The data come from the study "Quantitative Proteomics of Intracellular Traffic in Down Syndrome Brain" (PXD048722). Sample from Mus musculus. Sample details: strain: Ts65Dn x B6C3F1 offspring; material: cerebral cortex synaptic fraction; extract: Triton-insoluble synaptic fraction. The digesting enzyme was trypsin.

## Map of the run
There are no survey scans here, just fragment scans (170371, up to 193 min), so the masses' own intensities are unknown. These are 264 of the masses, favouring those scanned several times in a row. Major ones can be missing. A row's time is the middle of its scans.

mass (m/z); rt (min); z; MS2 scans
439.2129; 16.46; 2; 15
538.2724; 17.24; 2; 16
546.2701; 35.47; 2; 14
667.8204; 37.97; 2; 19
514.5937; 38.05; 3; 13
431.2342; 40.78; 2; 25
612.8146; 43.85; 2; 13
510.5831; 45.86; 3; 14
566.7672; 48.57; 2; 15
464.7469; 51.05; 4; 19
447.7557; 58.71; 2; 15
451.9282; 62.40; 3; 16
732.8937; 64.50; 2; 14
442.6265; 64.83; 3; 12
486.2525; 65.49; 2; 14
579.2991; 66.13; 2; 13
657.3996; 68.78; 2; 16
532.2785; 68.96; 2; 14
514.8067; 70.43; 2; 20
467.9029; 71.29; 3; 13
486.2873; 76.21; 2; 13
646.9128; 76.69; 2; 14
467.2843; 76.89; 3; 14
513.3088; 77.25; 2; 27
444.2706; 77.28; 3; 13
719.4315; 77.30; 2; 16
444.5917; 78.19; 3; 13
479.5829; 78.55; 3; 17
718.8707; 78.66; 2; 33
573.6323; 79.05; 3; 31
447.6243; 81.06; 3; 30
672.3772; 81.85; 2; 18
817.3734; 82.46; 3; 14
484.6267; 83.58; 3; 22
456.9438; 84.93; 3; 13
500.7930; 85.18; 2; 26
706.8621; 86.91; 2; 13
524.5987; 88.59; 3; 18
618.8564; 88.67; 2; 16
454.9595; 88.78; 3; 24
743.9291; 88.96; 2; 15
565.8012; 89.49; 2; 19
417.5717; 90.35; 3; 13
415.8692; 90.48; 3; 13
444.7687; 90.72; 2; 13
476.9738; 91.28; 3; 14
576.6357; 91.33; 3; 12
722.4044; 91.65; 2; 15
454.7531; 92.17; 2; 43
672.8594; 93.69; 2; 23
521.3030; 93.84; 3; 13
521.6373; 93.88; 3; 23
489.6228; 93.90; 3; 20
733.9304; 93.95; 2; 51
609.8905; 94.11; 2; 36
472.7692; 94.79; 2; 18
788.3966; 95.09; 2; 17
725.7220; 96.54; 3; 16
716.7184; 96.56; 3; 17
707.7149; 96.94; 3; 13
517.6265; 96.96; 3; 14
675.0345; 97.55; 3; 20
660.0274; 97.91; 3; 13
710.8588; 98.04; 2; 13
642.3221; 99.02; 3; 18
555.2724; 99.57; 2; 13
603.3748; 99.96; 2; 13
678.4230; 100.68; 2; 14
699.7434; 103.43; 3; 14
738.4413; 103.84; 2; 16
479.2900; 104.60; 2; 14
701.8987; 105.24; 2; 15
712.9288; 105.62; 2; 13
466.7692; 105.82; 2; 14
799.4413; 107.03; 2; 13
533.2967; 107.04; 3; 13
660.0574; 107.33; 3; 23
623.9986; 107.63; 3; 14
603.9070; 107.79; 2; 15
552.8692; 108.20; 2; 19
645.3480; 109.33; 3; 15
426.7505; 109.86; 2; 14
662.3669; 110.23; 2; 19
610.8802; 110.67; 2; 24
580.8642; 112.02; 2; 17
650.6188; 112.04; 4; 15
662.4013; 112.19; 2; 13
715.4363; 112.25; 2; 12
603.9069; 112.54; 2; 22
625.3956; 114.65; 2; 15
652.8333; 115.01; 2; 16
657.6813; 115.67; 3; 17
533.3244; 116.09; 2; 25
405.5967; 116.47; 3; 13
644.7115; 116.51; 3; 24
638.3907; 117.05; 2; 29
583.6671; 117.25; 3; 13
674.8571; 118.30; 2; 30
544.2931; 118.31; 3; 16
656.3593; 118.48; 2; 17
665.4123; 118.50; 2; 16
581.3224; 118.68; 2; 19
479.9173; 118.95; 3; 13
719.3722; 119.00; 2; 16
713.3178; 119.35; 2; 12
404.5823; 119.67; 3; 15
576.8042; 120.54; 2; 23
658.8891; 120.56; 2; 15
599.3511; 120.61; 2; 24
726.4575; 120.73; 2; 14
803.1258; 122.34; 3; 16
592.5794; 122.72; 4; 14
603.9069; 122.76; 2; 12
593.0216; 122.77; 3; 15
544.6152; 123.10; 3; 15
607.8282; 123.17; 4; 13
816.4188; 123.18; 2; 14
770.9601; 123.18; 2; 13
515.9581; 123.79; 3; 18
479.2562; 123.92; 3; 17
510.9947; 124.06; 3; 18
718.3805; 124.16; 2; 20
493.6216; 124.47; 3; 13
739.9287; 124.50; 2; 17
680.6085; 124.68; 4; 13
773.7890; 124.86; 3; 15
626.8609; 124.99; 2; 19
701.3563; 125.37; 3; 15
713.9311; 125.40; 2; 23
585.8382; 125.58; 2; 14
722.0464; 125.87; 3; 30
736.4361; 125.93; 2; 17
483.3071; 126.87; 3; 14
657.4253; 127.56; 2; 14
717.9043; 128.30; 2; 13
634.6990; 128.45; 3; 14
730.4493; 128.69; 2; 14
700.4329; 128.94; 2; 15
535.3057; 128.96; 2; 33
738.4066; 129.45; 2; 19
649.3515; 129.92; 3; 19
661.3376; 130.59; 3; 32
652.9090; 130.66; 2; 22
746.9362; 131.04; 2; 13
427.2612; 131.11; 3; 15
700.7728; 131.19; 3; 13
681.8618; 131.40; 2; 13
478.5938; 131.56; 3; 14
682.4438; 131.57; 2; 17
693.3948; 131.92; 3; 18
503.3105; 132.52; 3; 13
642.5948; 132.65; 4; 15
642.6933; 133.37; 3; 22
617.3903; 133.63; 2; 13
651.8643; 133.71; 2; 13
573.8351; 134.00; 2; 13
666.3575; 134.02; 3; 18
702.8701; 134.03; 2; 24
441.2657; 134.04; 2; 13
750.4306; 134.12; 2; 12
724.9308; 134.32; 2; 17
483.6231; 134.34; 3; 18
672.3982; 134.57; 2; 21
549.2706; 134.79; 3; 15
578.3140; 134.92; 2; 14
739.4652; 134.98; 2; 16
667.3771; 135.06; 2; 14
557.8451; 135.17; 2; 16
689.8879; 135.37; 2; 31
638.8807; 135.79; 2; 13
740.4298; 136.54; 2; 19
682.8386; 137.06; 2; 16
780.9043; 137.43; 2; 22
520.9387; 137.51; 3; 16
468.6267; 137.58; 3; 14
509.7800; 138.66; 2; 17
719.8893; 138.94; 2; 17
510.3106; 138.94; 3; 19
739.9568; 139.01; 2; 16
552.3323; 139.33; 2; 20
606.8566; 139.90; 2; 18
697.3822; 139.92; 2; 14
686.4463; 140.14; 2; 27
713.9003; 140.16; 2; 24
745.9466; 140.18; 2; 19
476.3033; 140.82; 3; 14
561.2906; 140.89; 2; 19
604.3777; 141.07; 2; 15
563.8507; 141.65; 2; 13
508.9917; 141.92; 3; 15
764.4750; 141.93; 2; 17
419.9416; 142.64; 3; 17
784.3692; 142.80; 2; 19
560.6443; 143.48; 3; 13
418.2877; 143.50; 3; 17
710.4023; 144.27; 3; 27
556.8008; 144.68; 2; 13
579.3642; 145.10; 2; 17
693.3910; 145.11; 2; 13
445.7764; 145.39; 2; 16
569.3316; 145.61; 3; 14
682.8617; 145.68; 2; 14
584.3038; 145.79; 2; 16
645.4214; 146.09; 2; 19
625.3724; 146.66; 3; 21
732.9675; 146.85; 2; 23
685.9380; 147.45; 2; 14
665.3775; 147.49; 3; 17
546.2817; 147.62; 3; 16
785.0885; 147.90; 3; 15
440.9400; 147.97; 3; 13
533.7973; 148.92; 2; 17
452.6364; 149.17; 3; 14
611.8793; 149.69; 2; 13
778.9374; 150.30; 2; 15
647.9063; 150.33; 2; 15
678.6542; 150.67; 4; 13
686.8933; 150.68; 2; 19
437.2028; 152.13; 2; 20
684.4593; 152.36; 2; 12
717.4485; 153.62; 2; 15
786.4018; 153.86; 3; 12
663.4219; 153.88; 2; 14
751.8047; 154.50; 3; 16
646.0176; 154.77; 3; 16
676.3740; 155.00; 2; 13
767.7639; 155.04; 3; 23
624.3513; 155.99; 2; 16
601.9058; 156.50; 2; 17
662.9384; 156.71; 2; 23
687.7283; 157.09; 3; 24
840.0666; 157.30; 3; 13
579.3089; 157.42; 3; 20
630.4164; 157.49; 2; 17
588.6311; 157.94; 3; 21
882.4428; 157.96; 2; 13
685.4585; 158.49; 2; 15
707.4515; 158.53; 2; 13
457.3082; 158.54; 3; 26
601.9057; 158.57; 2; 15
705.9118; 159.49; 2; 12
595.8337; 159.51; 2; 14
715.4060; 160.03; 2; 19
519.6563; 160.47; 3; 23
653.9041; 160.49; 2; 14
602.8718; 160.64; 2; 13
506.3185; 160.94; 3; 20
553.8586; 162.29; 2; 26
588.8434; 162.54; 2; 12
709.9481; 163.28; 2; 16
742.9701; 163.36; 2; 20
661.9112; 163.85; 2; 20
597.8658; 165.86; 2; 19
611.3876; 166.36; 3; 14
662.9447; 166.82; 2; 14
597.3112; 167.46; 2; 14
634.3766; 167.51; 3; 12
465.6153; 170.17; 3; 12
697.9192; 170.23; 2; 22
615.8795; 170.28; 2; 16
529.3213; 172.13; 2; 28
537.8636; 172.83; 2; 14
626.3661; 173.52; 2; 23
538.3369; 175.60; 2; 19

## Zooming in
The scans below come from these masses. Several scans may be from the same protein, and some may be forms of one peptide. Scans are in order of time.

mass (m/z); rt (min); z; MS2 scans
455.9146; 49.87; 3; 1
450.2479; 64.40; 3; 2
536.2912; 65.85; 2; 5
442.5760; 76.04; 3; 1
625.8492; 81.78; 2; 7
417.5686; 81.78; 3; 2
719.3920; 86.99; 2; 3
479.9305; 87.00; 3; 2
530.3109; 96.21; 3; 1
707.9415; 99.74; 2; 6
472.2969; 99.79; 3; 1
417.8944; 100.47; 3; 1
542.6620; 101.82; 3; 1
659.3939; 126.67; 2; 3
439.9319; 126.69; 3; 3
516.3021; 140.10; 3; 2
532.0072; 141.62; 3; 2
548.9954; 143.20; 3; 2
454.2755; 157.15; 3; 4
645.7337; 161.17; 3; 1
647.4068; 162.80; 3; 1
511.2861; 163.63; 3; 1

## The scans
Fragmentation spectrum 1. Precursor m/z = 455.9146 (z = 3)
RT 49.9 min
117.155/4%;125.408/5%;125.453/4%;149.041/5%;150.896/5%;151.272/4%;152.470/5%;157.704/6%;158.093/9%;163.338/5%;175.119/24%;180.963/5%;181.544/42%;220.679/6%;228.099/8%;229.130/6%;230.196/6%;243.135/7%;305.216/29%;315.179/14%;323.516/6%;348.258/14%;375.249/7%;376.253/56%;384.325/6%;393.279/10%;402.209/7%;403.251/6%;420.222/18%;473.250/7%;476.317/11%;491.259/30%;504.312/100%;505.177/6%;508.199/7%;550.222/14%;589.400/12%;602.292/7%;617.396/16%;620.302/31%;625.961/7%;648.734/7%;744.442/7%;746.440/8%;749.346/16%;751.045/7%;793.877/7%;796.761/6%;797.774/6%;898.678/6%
Suggested sequence: (+304.21)-AQLEEASSAR
Confidence in the match: 0.99
Identified fragments: 504.312 is b2+, 376.253 is b1+, 620.302 is y6+, 491.259 is y5+, 305.216 is whole tag, 175.119 is y1+, 420.222 is y4+, 617.396 is b3+, 749.346 is y7+, 348.258 is a1+, 315.179 is y3-H2O+, 589.400 is a3+, 476.317 is a2+, 158.093 is y1-NH3+, 746.440 is b4+, 602.292 is y6-H2O+, 473.250 is y5-H2O+, 243.135 is int. LE, 402.209 is y4-H2O+, 229.130 is y2-NH3+

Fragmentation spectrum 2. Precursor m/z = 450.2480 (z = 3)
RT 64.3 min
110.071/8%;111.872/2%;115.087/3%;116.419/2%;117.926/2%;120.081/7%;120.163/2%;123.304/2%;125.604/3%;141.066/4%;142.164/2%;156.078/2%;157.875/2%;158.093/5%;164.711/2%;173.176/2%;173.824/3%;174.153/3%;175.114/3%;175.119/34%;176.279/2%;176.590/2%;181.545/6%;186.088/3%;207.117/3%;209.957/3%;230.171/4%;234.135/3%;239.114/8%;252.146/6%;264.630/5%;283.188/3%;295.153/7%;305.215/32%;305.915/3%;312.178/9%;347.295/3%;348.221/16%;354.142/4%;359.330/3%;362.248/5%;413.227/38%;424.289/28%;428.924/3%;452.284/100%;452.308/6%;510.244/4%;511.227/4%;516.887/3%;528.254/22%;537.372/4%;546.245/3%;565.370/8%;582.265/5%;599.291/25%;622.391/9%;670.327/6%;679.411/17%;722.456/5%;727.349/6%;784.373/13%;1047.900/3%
Suggested sequence: (+304.21)-FIGGAADTHR
Confidence in the match: 0.99
Identified fragments: 452.284 is b1+, 413.227 is y3+, 175.119 is y1+, 305.215 is whole tag, 424.289 is a1+, 599.291 is y5+, 528.254 is y4+, 679.411 is b4+, 784.373 is y8+, 312.178 is y2+, 622.391 is b3+, 239.114 is int. TH, 110.071 is imm(H), 565.370 is b2+, 295.153 is y2-NH3+, 120.081 is imm(F), 670.327 is y6+, 727.349 is y7+, 264.630 is y4++, 582.265 is y5-NH3+, 158.093 is y1-NH3+, 354.142 is int. DTH, 510.244 is y4-H2O+, 511.227 is y4-NH3+, 537.372 is a2+, 207.117 is y3++, 186.088 is int. GGA

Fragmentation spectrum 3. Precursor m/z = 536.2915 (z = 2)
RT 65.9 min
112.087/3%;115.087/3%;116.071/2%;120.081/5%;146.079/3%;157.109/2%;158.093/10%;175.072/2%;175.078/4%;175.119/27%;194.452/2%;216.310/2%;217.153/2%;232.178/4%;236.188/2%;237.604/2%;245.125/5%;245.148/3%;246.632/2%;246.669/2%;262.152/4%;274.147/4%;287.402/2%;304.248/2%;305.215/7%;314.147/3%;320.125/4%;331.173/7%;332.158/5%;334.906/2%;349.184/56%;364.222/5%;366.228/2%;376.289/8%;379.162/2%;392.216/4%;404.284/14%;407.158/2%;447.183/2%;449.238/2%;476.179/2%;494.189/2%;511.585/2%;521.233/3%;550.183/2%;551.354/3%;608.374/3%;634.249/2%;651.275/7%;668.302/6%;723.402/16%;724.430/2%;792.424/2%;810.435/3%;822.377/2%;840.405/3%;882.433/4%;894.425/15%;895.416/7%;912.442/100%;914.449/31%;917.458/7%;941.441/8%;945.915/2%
Suggested sequence: (+304.21)-VFGDSSR
Confidence in the match: 0.99
Identified fragments: 349.184 is y3+, 175.119 is y1+, 723.402 is b4+, 404.284 is b1+, 158.093 is y1-NH3+, 376.289 is a1+, 305.215 is whole tag, 331.173 is y3-H2O+, 651.275 is y6-NH3+, 668.302 is y6+, 120.081 is imm(F), 332.158 is y3-NH3+, 245.125 is y2-NH3+, 262.152 is y2+, 320.125 is int. FGD, 551.354 is b2+, 521.233 is y5+, 810.435 is b5+, 608.374 is b3+, 112.087 is imm(R-NH3), 157.109 is y1-H2O+, 175.072 is int. SS, 792.424 is b5-H2O+, 447.183 is y4-NH3+, 407.158 is int. FGDS

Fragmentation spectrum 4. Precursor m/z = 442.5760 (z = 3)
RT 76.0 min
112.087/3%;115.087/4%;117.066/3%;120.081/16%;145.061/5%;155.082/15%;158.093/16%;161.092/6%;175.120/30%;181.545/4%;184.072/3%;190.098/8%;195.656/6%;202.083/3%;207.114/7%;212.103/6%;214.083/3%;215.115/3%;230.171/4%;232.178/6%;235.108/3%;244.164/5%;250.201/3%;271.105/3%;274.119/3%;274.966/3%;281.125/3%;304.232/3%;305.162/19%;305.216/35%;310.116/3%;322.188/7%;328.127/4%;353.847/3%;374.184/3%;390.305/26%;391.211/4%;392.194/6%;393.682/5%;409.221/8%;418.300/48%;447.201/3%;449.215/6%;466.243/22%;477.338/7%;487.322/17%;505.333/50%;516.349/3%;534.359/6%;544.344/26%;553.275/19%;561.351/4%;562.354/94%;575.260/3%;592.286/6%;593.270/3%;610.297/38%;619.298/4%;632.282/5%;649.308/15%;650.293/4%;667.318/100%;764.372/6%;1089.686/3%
Suggested sequence: (+304.21)-LSGPGGSGSFR
Confidence in the match: 0.99
Identified fragments: 667.318 is y7+, 562.354 is b3+, 505.333 is b2+, 418.300 is b1+, 610.297 is y6+, 305.216 is whole tag, 175.120 is y1+, 390.305 is a1+, 544.344 is b3-H2O+, 466.243 is y4+, 305.162 is y2-NH3+, 553.275 is y5+, 487.322 is b2-H2O+, 158.093 is y1-NH3+, 120.081 is imm(F), 649.308 is y7-H2O+, 155.082 is int. GP, 409.221 is y3+, 207.114 is int. SF-CO, 477.338 is a2+, 322.188 is y2+, 534.359 is a3+, 592.286 is y6-H2O+, 212.103 is int. GPG, 449.215 is y4-NH3+, 392.194 is y3-NH3+, 764.372 is y8+, 145.061 is int. SG, 391.211 is y3-H2O+, 650.293 is y7-NH3+, 112.087 is imm(R-NH3), 235.108 is int. SF, 184.072 is int. GGS-H2O, 202.083 is int. GGS, 117.066 is int. SG-CO, 593.270 is y6-NH3+

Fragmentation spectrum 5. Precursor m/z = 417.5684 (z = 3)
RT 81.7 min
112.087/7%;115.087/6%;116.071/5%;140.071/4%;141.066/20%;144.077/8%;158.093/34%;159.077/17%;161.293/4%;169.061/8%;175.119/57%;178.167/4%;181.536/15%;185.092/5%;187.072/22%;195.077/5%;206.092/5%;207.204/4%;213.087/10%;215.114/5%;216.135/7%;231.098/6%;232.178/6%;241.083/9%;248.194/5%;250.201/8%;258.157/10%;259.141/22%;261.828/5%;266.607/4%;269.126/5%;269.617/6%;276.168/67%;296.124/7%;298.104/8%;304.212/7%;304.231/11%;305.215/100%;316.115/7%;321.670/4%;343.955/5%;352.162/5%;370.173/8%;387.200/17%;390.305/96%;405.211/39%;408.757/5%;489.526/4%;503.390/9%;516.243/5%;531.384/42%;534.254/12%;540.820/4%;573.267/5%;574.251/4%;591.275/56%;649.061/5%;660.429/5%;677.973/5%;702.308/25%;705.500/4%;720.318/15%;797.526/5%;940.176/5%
Suggested sequence: (+304.21)-LLEGEETR
Confidence in the match: 0.99
Identified fragments: 305.215 is whole tag, 390.305 is a1+, 276.168 is y2+, 175.119 is y1+, 591.275 is y5+, 531.384 is b2+, 405.211 is y3+, 158.093 is y1-NH3+, 702.308 is y6-H2O+, 259.141 is y2-NH3+, 187.072 is int. EG, 159.077 is int. EG-CO, 387.200 is y3-H2O+, 720.318 is y6+, 534.254 is y4+, 258.157 is y2-H2O+, 213.087 is int. ET-H2O, 503.390 is a2+, 298.104 is int. EGE-H2O, 169.061 is int. EG-H2O, 316.115 is int. EGE, 112.087 is imm(R-NH3), 231.098 is int. ET, 516.243 is y4-H2O+, 573.267 is y5-H2O+, 660.429 is b3+, 574.251 is y5-NH3+

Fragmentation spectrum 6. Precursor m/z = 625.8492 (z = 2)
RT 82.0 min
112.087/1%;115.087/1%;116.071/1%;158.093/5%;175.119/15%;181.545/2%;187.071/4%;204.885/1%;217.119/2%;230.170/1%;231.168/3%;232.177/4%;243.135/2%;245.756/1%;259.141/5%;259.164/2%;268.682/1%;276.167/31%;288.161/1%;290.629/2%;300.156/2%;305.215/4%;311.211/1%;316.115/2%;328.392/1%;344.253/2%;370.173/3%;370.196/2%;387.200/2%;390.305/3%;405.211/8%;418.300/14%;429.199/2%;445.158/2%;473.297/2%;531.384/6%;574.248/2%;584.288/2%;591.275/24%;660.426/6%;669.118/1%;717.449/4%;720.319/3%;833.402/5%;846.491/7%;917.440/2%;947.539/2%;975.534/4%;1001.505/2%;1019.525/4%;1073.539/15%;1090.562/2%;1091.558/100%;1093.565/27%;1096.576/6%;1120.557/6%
The same neutral mass as scan 5, in a different charge state and at about the same time. Recurring here: scan 5's b2+, b3+, y1+, y2+, y3+, y5+ and y6+.
Suggested sequence: (+304.21)-LLEGEETR
Confidence in the match: 0.99
Identified fragments: 276.167 is y2+, 591.275 is y5+, 175.119 is y1+, 418.300 is b1+, 405.211 is y3+, 846.491 is b5+, 531.384 is b2+, 660.426 is b3+, 833.402 is y7+, 259.141 is y2-NH3+, 158.093 is y1-NH3+, 975.534 is b6+, 717.449 is b4+, 305.215 is whole tag, 390.305 is a1+, 720.319 is y6+, 947.539 is a6+, 316.115 is int. EGE, 300.156 is int. LEG, 574.248 is y5-NH3+, 429.199 is int. LEGE, 387.200 is y3-H2O+, 445.158 is int. EGEE, 112.087 is imm(R-NH3)

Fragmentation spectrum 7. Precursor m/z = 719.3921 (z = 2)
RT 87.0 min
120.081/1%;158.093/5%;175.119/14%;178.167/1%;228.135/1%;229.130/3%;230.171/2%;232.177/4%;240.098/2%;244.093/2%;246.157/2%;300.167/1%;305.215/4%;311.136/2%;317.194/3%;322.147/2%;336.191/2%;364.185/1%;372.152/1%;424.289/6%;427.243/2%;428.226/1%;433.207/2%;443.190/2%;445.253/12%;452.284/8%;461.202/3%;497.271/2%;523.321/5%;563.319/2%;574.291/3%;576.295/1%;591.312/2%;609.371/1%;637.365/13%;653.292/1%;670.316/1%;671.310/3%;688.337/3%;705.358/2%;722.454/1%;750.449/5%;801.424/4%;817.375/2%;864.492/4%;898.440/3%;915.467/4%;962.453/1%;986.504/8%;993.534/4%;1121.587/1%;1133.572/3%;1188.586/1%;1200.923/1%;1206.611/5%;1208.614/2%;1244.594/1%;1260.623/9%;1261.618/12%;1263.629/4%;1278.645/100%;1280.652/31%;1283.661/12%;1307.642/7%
Suggested sequence: (+304.21)-FANLNEQAAR
Confidence in the match: 0.99
Identified fragments: 175.119 is y1+, 637.365 is b3+, 445.253 is y4+, 986.504 is y9+, 452.284 is b1+, 424.289 is a1+, 158.093 is y1-NH3+, 750.449 is b4+, 523.321 is b2+, 864.492 is b5+, 993.534 is b6+, 801.424 is y7+, 305.215 is whole tag, 915.467 is y8+, 688.337 is y6+, 317.194 is y3+, 898.440 is y8-NH3+, 574.291 is y5+, 229.130 is y2-NH3+, 671.310 is y6-NH3+, 427.243 is y4-H2O+, 443.190 is int. NEQA, 246.157 is y2+, 372.152 is int. NEQ, 300.167 is y3-NH3+, 722.454 is a4+, 609.371 is a3+, 428.226 is y4-NH3+, 120.081 is imm(F), 1121.587 is b7+

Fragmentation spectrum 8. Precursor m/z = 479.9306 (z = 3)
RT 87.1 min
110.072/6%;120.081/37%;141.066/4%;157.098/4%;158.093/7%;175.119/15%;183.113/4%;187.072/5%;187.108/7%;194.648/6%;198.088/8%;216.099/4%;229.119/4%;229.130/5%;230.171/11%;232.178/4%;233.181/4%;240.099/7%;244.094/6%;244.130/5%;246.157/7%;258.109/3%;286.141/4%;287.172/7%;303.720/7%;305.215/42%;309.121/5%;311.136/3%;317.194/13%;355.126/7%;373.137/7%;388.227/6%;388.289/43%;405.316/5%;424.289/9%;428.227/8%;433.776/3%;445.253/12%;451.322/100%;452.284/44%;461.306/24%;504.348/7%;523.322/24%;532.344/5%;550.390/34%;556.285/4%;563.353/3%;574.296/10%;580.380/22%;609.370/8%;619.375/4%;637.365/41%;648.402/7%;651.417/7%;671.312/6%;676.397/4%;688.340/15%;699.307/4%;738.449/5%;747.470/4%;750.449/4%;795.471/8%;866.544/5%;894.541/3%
The same neutral mass as scan 7, in a different charge state and at about the same time. Shared peaks include scan 7's b3+, b4+, y1+, y2+, y3+, y4+, y5+ and y6+.
Suggested sequence: (+304.21)-FANLNEQAAR
Confidence in the match: 0.99
Identified fragments: 452.284 is b1+, 305.215 is whole tag, 637.365 is b3+, 120.081 is imm(F), 523.322 is b2+, 175.119 is y1+, 688.340 is y6+, 317.194 is y3+, 445.253 is y4+, 574.296 is y5+, 424.289 is a1+, 609.370 is a3+, 428.227 is y4-NH3+, 246.157 is y2+, 158.093 is y1-NH3+, 671.312 is y6-NH3+, 229.130 is y2-NH3+, 556.285 is y5-H2O+, 750.449 is b4+

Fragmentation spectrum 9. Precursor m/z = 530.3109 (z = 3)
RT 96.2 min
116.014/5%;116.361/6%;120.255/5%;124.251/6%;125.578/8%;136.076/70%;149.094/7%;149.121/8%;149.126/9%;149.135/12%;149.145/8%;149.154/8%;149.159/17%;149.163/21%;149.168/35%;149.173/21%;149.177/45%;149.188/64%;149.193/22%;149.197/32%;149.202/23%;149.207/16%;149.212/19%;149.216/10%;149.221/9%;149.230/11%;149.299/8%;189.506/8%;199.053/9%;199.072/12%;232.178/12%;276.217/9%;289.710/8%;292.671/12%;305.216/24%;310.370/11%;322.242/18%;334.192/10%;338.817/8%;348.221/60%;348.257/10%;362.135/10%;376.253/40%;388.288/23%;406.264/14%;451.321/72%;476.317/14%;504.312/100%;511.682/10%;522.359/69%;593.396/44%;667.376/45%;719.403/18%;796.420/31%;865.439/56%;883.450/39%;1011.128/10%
Suggested sequence: (+304.21)-AQYESLAAK(+304.21)
Confidence in the match: 0.99
Identified fragments: 504.312 is b2+, 451.321 is y1+, 136.076 is imm(Y), 522.359 is y2+, 865.439 is b5-H2O+, 667.376 is b3+, 593.396 is y3+, 376.253 is b1+, 883.450 is b5+, 796.420 is b4+, 305.216 is whole tag, 476.317 is a2+, 348.257 is a1+

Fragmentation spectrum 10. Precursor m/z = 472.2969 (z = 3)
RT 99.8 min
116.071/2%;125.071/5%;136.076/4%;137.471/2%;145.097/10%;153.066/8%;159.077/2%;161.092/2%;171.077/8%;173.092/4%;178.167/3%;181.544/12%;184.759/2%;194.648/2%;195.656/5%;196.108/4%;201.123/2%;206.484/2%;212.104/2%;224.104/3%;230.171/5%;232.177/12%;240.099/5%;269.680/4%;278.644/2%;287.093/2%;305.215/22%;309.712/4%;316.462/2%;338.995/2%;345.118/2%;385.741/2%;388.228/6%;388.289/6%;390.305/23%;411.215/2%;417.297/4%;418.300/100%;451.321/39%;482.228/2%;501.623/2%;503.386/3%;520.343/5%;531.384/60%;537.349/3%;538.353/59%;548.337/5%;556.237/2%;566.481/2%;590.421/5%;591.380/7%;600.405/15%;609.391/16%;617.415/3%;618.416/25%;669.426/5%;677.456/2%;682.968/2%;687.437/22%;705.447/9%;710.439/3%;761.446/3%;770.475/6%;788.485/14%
Suggested sequence: (+304.21)-ILSSTASK(+304.21)
Confidence in the match: 0.99
Identified fragments: 418.300 is b1+, 531.384 is b2+, 538.353 is y2+, 451.321 is y1+, 618.416 is b3+, 390.305 is a1+, 687.437 is b4-H2O+, 305.215 is whole tag, 609.391 is y3+, 600.405 is b3-H2O+, 788.485 is b5-H2O+, 145.097 is int. TA-CO, 705.447 is b4+, 591.380 is y3-H2O+, 590.421 is a3+, 520.343 is y2-H2O+, 269.680 is y2++, 173.092 is int. TA, 503.386 is a2+, 710.439 is y4+, 677.456 is a4+, 201.123 is int. LS, 159.077 is int. AS

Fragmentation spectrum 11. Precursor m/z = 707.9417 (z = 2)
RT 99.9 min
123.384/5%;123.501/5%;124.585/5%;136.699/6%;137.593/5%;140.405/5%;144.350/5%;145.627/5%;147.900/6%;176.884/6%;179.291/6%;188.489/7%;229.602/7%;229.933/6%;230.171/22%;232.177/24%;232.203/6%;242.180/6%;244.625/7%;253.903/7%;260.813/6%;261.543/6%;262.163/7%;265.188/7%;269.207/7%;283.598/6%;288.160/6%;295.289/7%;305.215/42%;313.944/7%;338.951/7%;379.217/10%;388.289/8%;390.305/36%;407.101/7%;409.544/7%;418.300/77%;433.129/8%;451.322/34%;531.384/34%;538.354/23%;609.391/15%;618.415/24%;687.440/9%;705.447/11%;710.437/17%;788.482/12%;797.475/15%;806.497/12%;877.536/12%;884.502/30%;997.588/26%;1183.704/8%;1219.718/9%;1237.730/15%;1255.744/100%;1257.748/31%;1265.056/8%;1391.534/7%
Same neutral mass as scan 10, at another charge and at about the same time. Recurring here: that scan's b1+, b2+, b3+, b4+, y1+, y2+, y3+ and y4+.
Suggested sequence: (+304.21)-ILSSTASK(+304.21)
Confidence in the match: 0.99
Identified fragments: 418.300 is b1+, 305.215 is whole tag, 390.305 is a1+, 451.322 is y1+, 531.384 is b2+, 884.502 is y6+, 997.588 is y7+, 618.415 is b3+, 538.354 is y2+, 710.437 is y4+, 797.475 is y5+, 609.391 is y3+, 806.497 is b5+, 788.482 is b5-H2O+, 877.536 is b6+, 705.447 is b4+, 687.440 is b4-H2O+

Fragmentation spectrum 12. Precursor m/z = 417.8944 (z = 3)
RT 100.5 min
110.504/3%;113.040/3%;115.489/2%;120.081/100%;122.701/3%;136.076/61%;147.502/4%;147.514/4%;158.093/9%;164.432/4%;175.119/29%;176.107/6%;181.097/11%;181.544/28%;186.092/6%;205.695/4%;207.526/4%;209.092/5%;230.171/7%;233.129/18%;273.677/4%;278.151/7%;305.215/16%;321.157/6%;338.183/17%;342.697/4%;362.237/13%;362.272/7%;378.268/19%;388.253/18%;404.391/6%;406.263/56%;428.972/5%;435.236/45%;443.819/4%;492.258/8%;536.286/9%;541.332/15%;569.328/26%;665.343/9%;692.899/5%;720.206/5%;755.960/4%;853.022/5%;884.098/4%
Suggested sequence: (+304.21)-TYFTPYR
Confidence in the match: 0.99
Identified fragments: 120.081 is imm(F), 136.076 is imm(Y), 406.263 is b1+, 435.236 is y3+, 175.119 is y1+, 569.328 is b2+, 378.268 is a1+, 338.183 is y2+, 305.215 is whole tag, 541.332 is a2+, 158.093 is y1-NH3+, 665.343 is y5-H2O+, 536.286 is y4+, 321.157 is y2-NH3+

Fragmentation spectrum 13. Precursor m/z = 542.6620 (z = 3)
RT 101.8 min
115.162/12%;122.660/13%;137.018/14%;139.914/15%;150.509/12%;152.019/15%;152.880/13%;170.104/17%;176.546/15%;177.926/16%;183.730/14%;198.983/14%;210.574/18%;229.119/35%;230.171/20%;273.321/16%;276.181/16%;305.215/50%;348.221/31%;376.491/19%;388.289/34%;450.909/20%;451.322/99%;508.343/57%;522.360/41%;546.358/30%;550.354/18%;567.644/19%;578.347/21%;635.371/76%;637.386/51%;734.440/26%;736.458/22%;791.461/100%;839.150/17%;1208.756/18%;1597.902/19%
Suggested sequence: (+304.21)-SSVGVGVVEGK(+304.21)
Confidence in the match: 0.99
Identified fragments: 791.461 is b6+, 451.322 is y1+, 635.371 is b4+, 508.343 is y2+, 637.386 is y3+, 305.215 is whole tag, 229.119 is int. VE, 734.440 is b5+, 736.458 is y4+, 578.347 is b3+, 550.354 is a3+

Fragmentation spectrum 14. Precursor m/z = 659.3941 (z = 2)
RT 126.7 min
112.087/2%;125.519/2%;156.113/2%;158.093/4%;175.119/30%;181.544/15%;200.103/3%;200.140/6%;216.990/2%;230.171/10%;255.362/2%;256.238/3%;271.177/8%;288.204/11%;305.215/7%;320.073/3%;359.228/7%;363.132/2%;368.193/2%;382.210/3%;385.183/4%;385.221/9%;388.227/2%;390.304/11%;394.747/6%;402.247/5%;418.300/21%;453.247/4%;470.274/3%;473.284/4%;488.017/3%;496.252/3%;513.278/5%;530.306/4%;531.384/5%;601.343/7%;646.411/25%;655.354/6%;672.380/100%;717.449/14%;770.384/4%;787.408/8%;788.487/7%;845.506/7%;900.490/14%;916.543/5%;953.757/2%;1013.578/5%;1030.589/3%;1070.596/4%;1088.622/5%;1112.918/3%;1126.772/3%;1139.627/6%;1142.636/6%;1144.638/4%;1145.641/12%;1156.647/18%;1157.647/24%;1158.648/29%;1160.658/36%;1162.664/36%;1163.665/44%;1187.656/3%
Suggested sequence: (+304.21)-LLDAAGANLR
Confidence in the match: 0.99
Identified fragments: 672.380 is y7+, 175.119 is y1+, 646.411 is b3+, 418.300 is b1+, 717.449 is b4+, 900.490 is y9+, 288.204 is y2+, 390.304 is a1+, 385.221 is y3-NH3+, 787.408 is y8+, 271.177 is y2-NH3+, 845.506 is b6+, 601.343 is y6+, 305.215 is whole tag, 788.487 is b5+, 655.354 is y7-NH3+, 916.543 is b7+, 402.247 is y3+, 531.384 is b2+, 513.278 is y5-NH3+, 770.384 is y8-NH3+, 473.284 is y4+, 530.306 is y5+, 158.093 is y1-NH3+, 1030.589 is b8+, 200.103 is int. AAG, 112.087 is imm(R-NH3)

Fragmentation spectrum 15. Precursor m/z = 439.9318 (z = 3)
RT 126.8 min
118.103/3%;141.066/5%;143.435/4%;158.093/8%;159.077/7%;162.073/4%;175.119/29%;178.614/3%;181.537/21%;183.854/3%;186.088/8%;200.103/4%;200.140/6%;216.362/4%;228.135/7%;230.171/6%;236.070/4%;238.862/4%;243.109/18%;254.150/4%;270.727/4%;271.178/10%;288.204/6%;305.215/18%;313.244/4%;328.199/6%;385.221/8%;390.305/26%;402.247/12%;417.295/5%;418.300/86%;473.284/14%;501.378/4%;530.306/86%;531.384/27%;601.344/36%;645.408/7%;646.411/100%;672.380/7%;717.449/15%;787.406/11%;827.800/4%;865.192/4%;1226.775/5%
Same neutral mass as scan 14, at another charge and at about the same time. Recurring here: that scan's y1+, y2+, y3+, y4+, y5+, y6+, y7+ and y8+.
Suggested sequence: (+304.21)-LLDAAGANLR
Confidence in the match: 0.99
Identified fragments: 646.411 is b3+, 418.300 is b1+, 530.306 is y5+, 601.344 is y6+, 175.119 is y1+, 531.384 is b2+, 390.305 is a1+, 305.215 is whole tag, 243.109 is int. GAN, 717.449 is b4+, 473.284 is y4+, 402.247 is y3+, 787.406 is y8+, 271.178 is y2-NH3+, 385.221 is y3-NH3+, 158.093 is y1-NH3+, 186.088 is int. AN, 672.380 is y7+, 228.135 is int. NL, 288.204 is y2+, 200.140 is int. NL-CO, 200.103 is int. AAG

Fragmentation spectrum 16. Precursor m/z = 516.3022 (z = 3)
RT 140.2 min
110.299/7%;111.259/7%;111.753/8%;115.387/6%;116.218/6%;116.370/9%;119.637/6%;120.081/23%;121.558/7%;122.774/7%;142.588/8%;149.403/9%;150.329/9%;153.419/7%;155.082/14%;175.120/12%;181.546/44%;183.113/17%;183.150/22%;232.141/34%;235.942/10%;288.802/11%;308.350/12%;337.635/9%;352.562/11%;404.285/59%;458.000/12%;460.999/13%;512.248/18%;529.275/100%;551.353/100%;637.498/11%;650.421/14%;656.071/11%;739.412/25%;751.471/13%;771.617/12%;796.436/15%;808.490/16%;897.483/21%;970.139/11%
Suggested sequence: (+304.21)-VFVTGPLPAEGR
Confidence in the match: 0.99
Identified fragments: 551.353 is b2+, 529.275 is y5+, 404.285 is b1+, 232.141 is y2+, 739.412 is y7+, 120.081 is imm(F), 897.483 is y9+, 512.248 is y5-NH3+, 808.490 is b5+, 796.436 is y8+, 650.421 is b3+, 155.082 is int. GP, 751.471 is b4+, 175.120 is y1+

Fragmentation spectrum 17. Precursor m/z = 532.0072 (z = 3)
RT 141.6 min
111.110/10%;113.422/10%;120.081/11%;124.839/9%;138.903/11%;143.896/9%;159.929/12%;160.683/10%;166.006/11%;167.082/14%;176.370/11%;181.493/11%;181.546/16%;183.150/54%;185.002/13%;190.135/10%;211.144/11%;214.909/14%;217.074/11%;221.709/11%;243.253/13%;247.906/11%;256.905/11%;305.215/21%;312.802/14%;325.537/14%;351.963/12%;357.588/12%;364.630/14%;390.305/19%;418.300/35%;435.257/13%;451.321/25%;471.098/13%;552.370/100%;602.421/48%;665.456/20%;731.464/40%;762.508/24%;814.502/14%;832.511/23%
Suggested sequence: (+304.21)-LIAETPITK(+304.21)
Confidence in the match: 0.99
Identified fragments: 552.370 is y2+, 183.150 is int. PI-CO, 602.421 is b3+, 731.464 is b4+, 418.300 is b1+, 451.321 is y1+, 762.508 is y4+, 832.511 is b5+, 305.215 is whole tag, 665.456 is y3+, 390.305 is a1+, 814.502 is b5-H2O+, 211.144 is int. PI

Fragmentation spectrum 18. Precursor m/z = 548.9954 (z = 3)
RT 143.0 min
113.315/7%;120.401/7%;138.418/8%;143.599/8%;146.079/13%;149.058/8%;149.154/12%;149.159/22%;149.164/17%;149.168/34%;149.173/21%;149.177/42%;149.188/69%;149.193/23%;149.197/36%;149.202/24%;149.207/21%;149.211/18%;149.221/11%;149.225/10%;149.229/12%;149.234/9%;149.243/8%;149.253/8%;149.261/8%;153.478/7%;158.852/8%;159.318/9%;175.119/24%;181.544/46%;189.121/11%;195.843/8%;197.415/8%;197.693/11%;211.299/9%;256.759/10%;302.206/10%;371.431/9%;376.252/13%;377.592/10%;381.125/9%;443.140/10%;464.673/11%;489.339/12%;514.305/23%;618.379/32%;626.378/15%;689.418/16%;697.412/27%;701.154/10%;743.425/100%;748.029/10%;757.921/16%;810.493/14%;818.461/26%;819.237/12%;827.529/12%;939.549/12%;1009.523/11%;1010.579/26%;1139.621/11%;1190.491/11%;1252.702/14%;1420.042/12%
Suggested sequence: (+304.21)-ALEAELAALRQR
Confidence in the match: 0.99
Identified fragments: 618.379 is b3+, 697.412 is y6-NH3+, 818.461 is b5+, 1010.579 is y9-NH3+, 175.119 is y1+, 514.305 is y9++, 689.418 is b4+, 626.378 is y5-NH3+, 810.493 is y7-NH3+, 1252.702 is y11-NH3+, 376.252 is b1+, 939.549 is y8-NH3+, 827.529 is y7+, 489.339 is b2+, 1139.621 is y10-NH3+

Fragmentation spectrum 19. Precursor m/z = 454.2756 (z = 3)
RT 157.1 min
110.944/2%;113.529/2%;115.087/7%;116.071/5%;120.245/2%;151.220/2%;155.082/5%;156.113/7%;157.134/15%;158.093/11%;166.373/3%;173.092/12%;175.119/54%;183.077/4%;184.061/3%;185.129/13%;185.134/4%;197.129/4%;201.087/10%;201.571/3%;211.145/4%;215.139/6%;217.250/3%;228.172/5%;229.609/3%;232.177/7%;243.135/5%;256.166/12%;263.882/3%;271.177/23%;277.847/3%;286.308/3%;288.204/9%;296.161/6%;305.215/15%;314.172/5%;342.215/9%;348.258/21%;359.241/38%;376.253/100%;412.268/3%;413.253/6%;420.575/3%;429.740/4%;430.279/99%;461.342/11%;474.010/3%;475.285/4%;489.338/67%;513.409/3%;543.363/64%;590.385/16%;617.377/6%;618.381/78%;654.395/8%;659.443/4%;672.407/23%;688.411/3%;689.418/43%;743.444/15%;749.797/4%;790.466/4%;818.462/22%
Against scan 18, the neutral mass is about 284.16 Da lighter. Recurring here: scan 18's b1+, b2+, b3+, b4+, b5+ and y1+. Shifted by that mass: that scan's y7+ to 543.363 (y5+ here).
Suggested sequence: (+304.21)-ALEAELAALR
Confidence in the match: 0.99
Identified fragments: 376.253 is b1+, 430.279 is y4+, 618.381 is b3+, 489.338 is b2+, 543.363 is y5+, 175.119 is y1+, 689.418 is b4+, 359.241 is y3+, 271.177 is y2-NH3+, 672.407 is y6+, 818.462 is b5+, 348.258 is a1+, 590.385 is a3+, 743.444 is y7+, 157.134 is int. LA-CO, 305.215 is whole tag, 185.129 is int. LA, 173.092 is int. EA-CO, 256.166 is int. LAA, 461.342 is a2+, 158.093 is y1-NH3+, 201.087 is int. EA, 288.204 is y2+, 342.215 is y3-NH3+, 654.395 is y6-H2O+, 296.161 is int. LEA-H2O, 413.253 is y4-NH3+, 215.139 is int. LE-CO, 314.172 is int. LEA, 243.135 is int. LE, 790.466 is a5+, 183.077 is int. EA-H2O, 412.268 is y4-H2O+

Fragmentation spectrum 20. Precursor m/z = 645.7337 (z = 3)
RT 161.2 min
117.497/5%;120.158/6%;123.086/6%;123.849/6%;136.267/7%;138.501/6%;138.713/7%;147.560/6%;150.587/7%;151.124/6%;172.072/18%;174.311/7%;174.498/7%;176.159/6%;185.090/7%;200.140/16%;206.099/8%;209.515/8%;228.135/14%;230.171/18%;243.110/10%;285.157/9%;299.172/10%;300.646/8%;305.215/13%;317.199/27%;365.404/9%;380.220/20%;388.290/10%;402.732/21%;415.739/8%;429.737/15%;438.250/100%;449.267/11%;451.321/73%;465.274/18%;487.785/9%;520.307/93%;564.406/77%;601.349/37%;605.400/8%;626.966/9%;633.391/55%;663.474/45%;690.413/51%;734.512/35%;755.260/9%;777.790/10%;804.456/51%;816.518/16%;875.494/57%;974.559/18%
Suggested sequence: (+304.21)-GSALGNAVNLAVLK(+304.21)
Confidence in the match: 0.99
Identified fragments: 520.307 is b3+, 564.406 is y2+, 451.321 is y1+, 875.494 is b7+, 633.391 is b4+, 804.456 is b6+, 690.413 is b5+, 663.474 is y3+, 734.512 is y4+, 974.559 is b8+, 172.072 is int. GN, 200.140 is int. NL-CO, 228.135 is int. NL, 305.215 is whole tag, 449.267 is b2+, 243.110 is int. GNA, 299.172 is int. NLA, 285.157 is int. LGN, 605.400 is a4+

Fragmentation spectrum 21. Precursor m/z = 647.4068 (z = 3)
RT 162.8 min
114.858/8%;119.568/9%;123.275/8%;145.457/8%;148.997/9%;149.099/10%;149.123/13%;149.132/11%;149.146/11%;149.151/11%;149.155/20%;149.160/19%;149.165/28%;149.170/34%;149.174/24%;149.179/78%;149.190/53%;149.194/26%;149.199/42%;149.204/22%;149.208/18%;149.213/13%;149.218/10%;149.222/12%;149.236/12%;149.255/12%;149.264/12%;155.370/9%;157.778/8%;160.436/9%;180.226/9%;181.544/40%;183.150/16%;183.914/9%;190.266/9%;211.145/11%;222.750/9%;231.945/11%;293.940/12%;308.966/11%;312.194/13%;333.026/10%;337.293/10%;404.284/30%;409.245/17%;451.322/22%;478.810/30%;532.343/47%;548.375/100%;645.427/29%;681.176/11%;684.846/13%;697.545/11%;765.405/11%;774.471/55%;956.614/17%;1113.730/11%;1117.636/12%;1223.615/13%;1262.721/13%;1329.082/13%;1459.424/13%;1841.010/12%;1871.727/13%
Suggested sequence: (+304.21)-VQLEPLPPLTPK(+304.21)
Confidence in the match: 0.99
Identified fragments: 548.375 is y2+, 774.471 is b4+, 532.343 is b2+, 404.284 is b1+, 478.810 is y6++, 645.427 is b3+, 451.322 is y1+, 956.614 is y6+, 409.245 is int. PPLT, 312.194 is int. PLT

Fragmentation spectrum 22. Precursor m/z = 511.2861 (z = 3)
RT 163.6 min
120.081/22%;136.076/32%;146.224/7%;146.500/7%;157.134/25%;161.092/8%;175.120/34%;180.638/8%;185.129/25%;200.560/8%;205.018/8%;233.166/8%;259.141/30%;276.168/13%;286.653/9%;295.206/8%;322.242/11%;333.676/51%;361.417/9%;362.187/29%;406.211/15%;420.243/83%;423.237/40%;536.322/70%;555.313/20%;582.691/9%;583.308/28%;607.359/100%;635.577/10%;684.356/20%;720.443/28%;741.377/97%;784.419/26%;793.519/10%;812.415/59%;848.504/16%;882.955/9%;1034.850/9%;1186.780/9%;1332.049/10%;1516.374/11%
Suggested sequence: (+304.21)-DYTGALALFTR
Confidence in the match: 0.99
Identified fragments: 607.359 is y5+, 741.377 is b4+, 420.243 is b1+, 536.322 is y4+, 812.415 is b5+, 423.237 is y3+, 175.120 is y1+, 136.076 is imm(Y), 259.141 is y2-NH3+, 720.443 is y6+, 583.308 is b2+, 784.419 is a5+, 185.129 is int. AL, 157.134 is int. AL-CO, 120.081 is imm(F), 555.313 is a2+, 684.356 is b3+, 848.504 is y8+, 406.211 is y3-NH3+, 276.168 is y2+

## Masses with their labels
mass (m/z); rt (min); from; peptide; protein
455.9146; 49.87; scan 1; (+304.21)-AQLEEASSAR; Ina
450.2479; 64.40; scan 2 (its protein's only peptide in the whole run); (+304.21)-FIGGAADTHR; Glrx2 (rests on one peptide)
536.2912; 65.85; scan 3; (+304.21)-VFGDSSR; Ina (or a close relative)
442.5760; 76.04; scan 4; (+304.21)-LSGPGGSGSFR; Ina
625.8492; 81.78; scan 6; (+304.21)-LLEGEETR; Ina (or a close relative)
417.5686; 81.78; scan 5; (+304.21)-LLEGEETR; Ina (or a close relative)
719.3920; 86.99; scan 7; (+304.21)-FANLNEQAAR; Ina
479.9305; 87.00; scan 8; (+304.21)-FANLNEQAAR; Ina
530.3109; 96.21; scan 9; (+304.21)-AQYESLAAK(+304.21); Ina
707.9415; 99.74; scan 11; (+304.21)-ILSSTASK(+304.21); Ina
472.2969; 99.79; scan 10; (+304.21)-ILSSTASK(+304.21); Ina
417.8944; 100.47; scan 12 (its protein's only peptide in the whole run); (+304.21)-TYFTPYR; Lynx1 (rests on one peptide)
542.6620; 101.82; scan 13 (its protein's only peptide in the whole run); (+304.21)-SSVGVGVVEGK(+304.21); Klhl3 (rests on one peptide)
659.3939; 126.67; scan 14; (+304.21)-LLDAAGANLR; Grhpr
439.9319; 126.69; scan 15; (+304.21)-LLDAAGANLR; Grhpr
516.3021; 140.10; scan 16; (+304.21)-VFVTGPLPAEGR; Grhpr
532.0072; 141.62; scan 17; (+304.21)-LIAETPITK(+304.21); Gemin5
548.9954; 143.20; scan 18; (+304.21)-ALEAELAALRQR; Ina
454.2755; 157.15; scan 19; (+304.21)-ALEAELAALR; Ina
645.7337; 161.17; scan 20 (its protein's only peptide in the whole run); (+304.21)-GSALGNAVNLAVLK(+304.21); Gria3 (rests on one peptide)
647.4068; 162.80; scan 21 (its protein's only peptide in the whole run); (+304.21)-VQLEPLPPLTPK(+304.21); Tut7 (rests on one peptide)
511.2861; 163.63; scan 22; (+304.21)-DYTGALALFTR; F8a1

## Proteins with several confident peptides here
- Scans 1, 3, 4, 5, 6, 7, 8, 9, 10, 11, 18 and 19: 9 peptides of Alpha-internexin (Ina, P46660). These scans cover residues 18-24, 29-39, 121-132, 152-161, 270-278, 291-300, 399-406 and 431-438 of its 501 residues. 2 of the peptides could also come from a close relative.
- Scans 14, 15 and 16: 2 peptides of Glyoxylate reductase/hydroxypyruvate reductase (Grhpr, Q91Z53). These scans cover residues 9-20 and 67-76 of its 328 residues.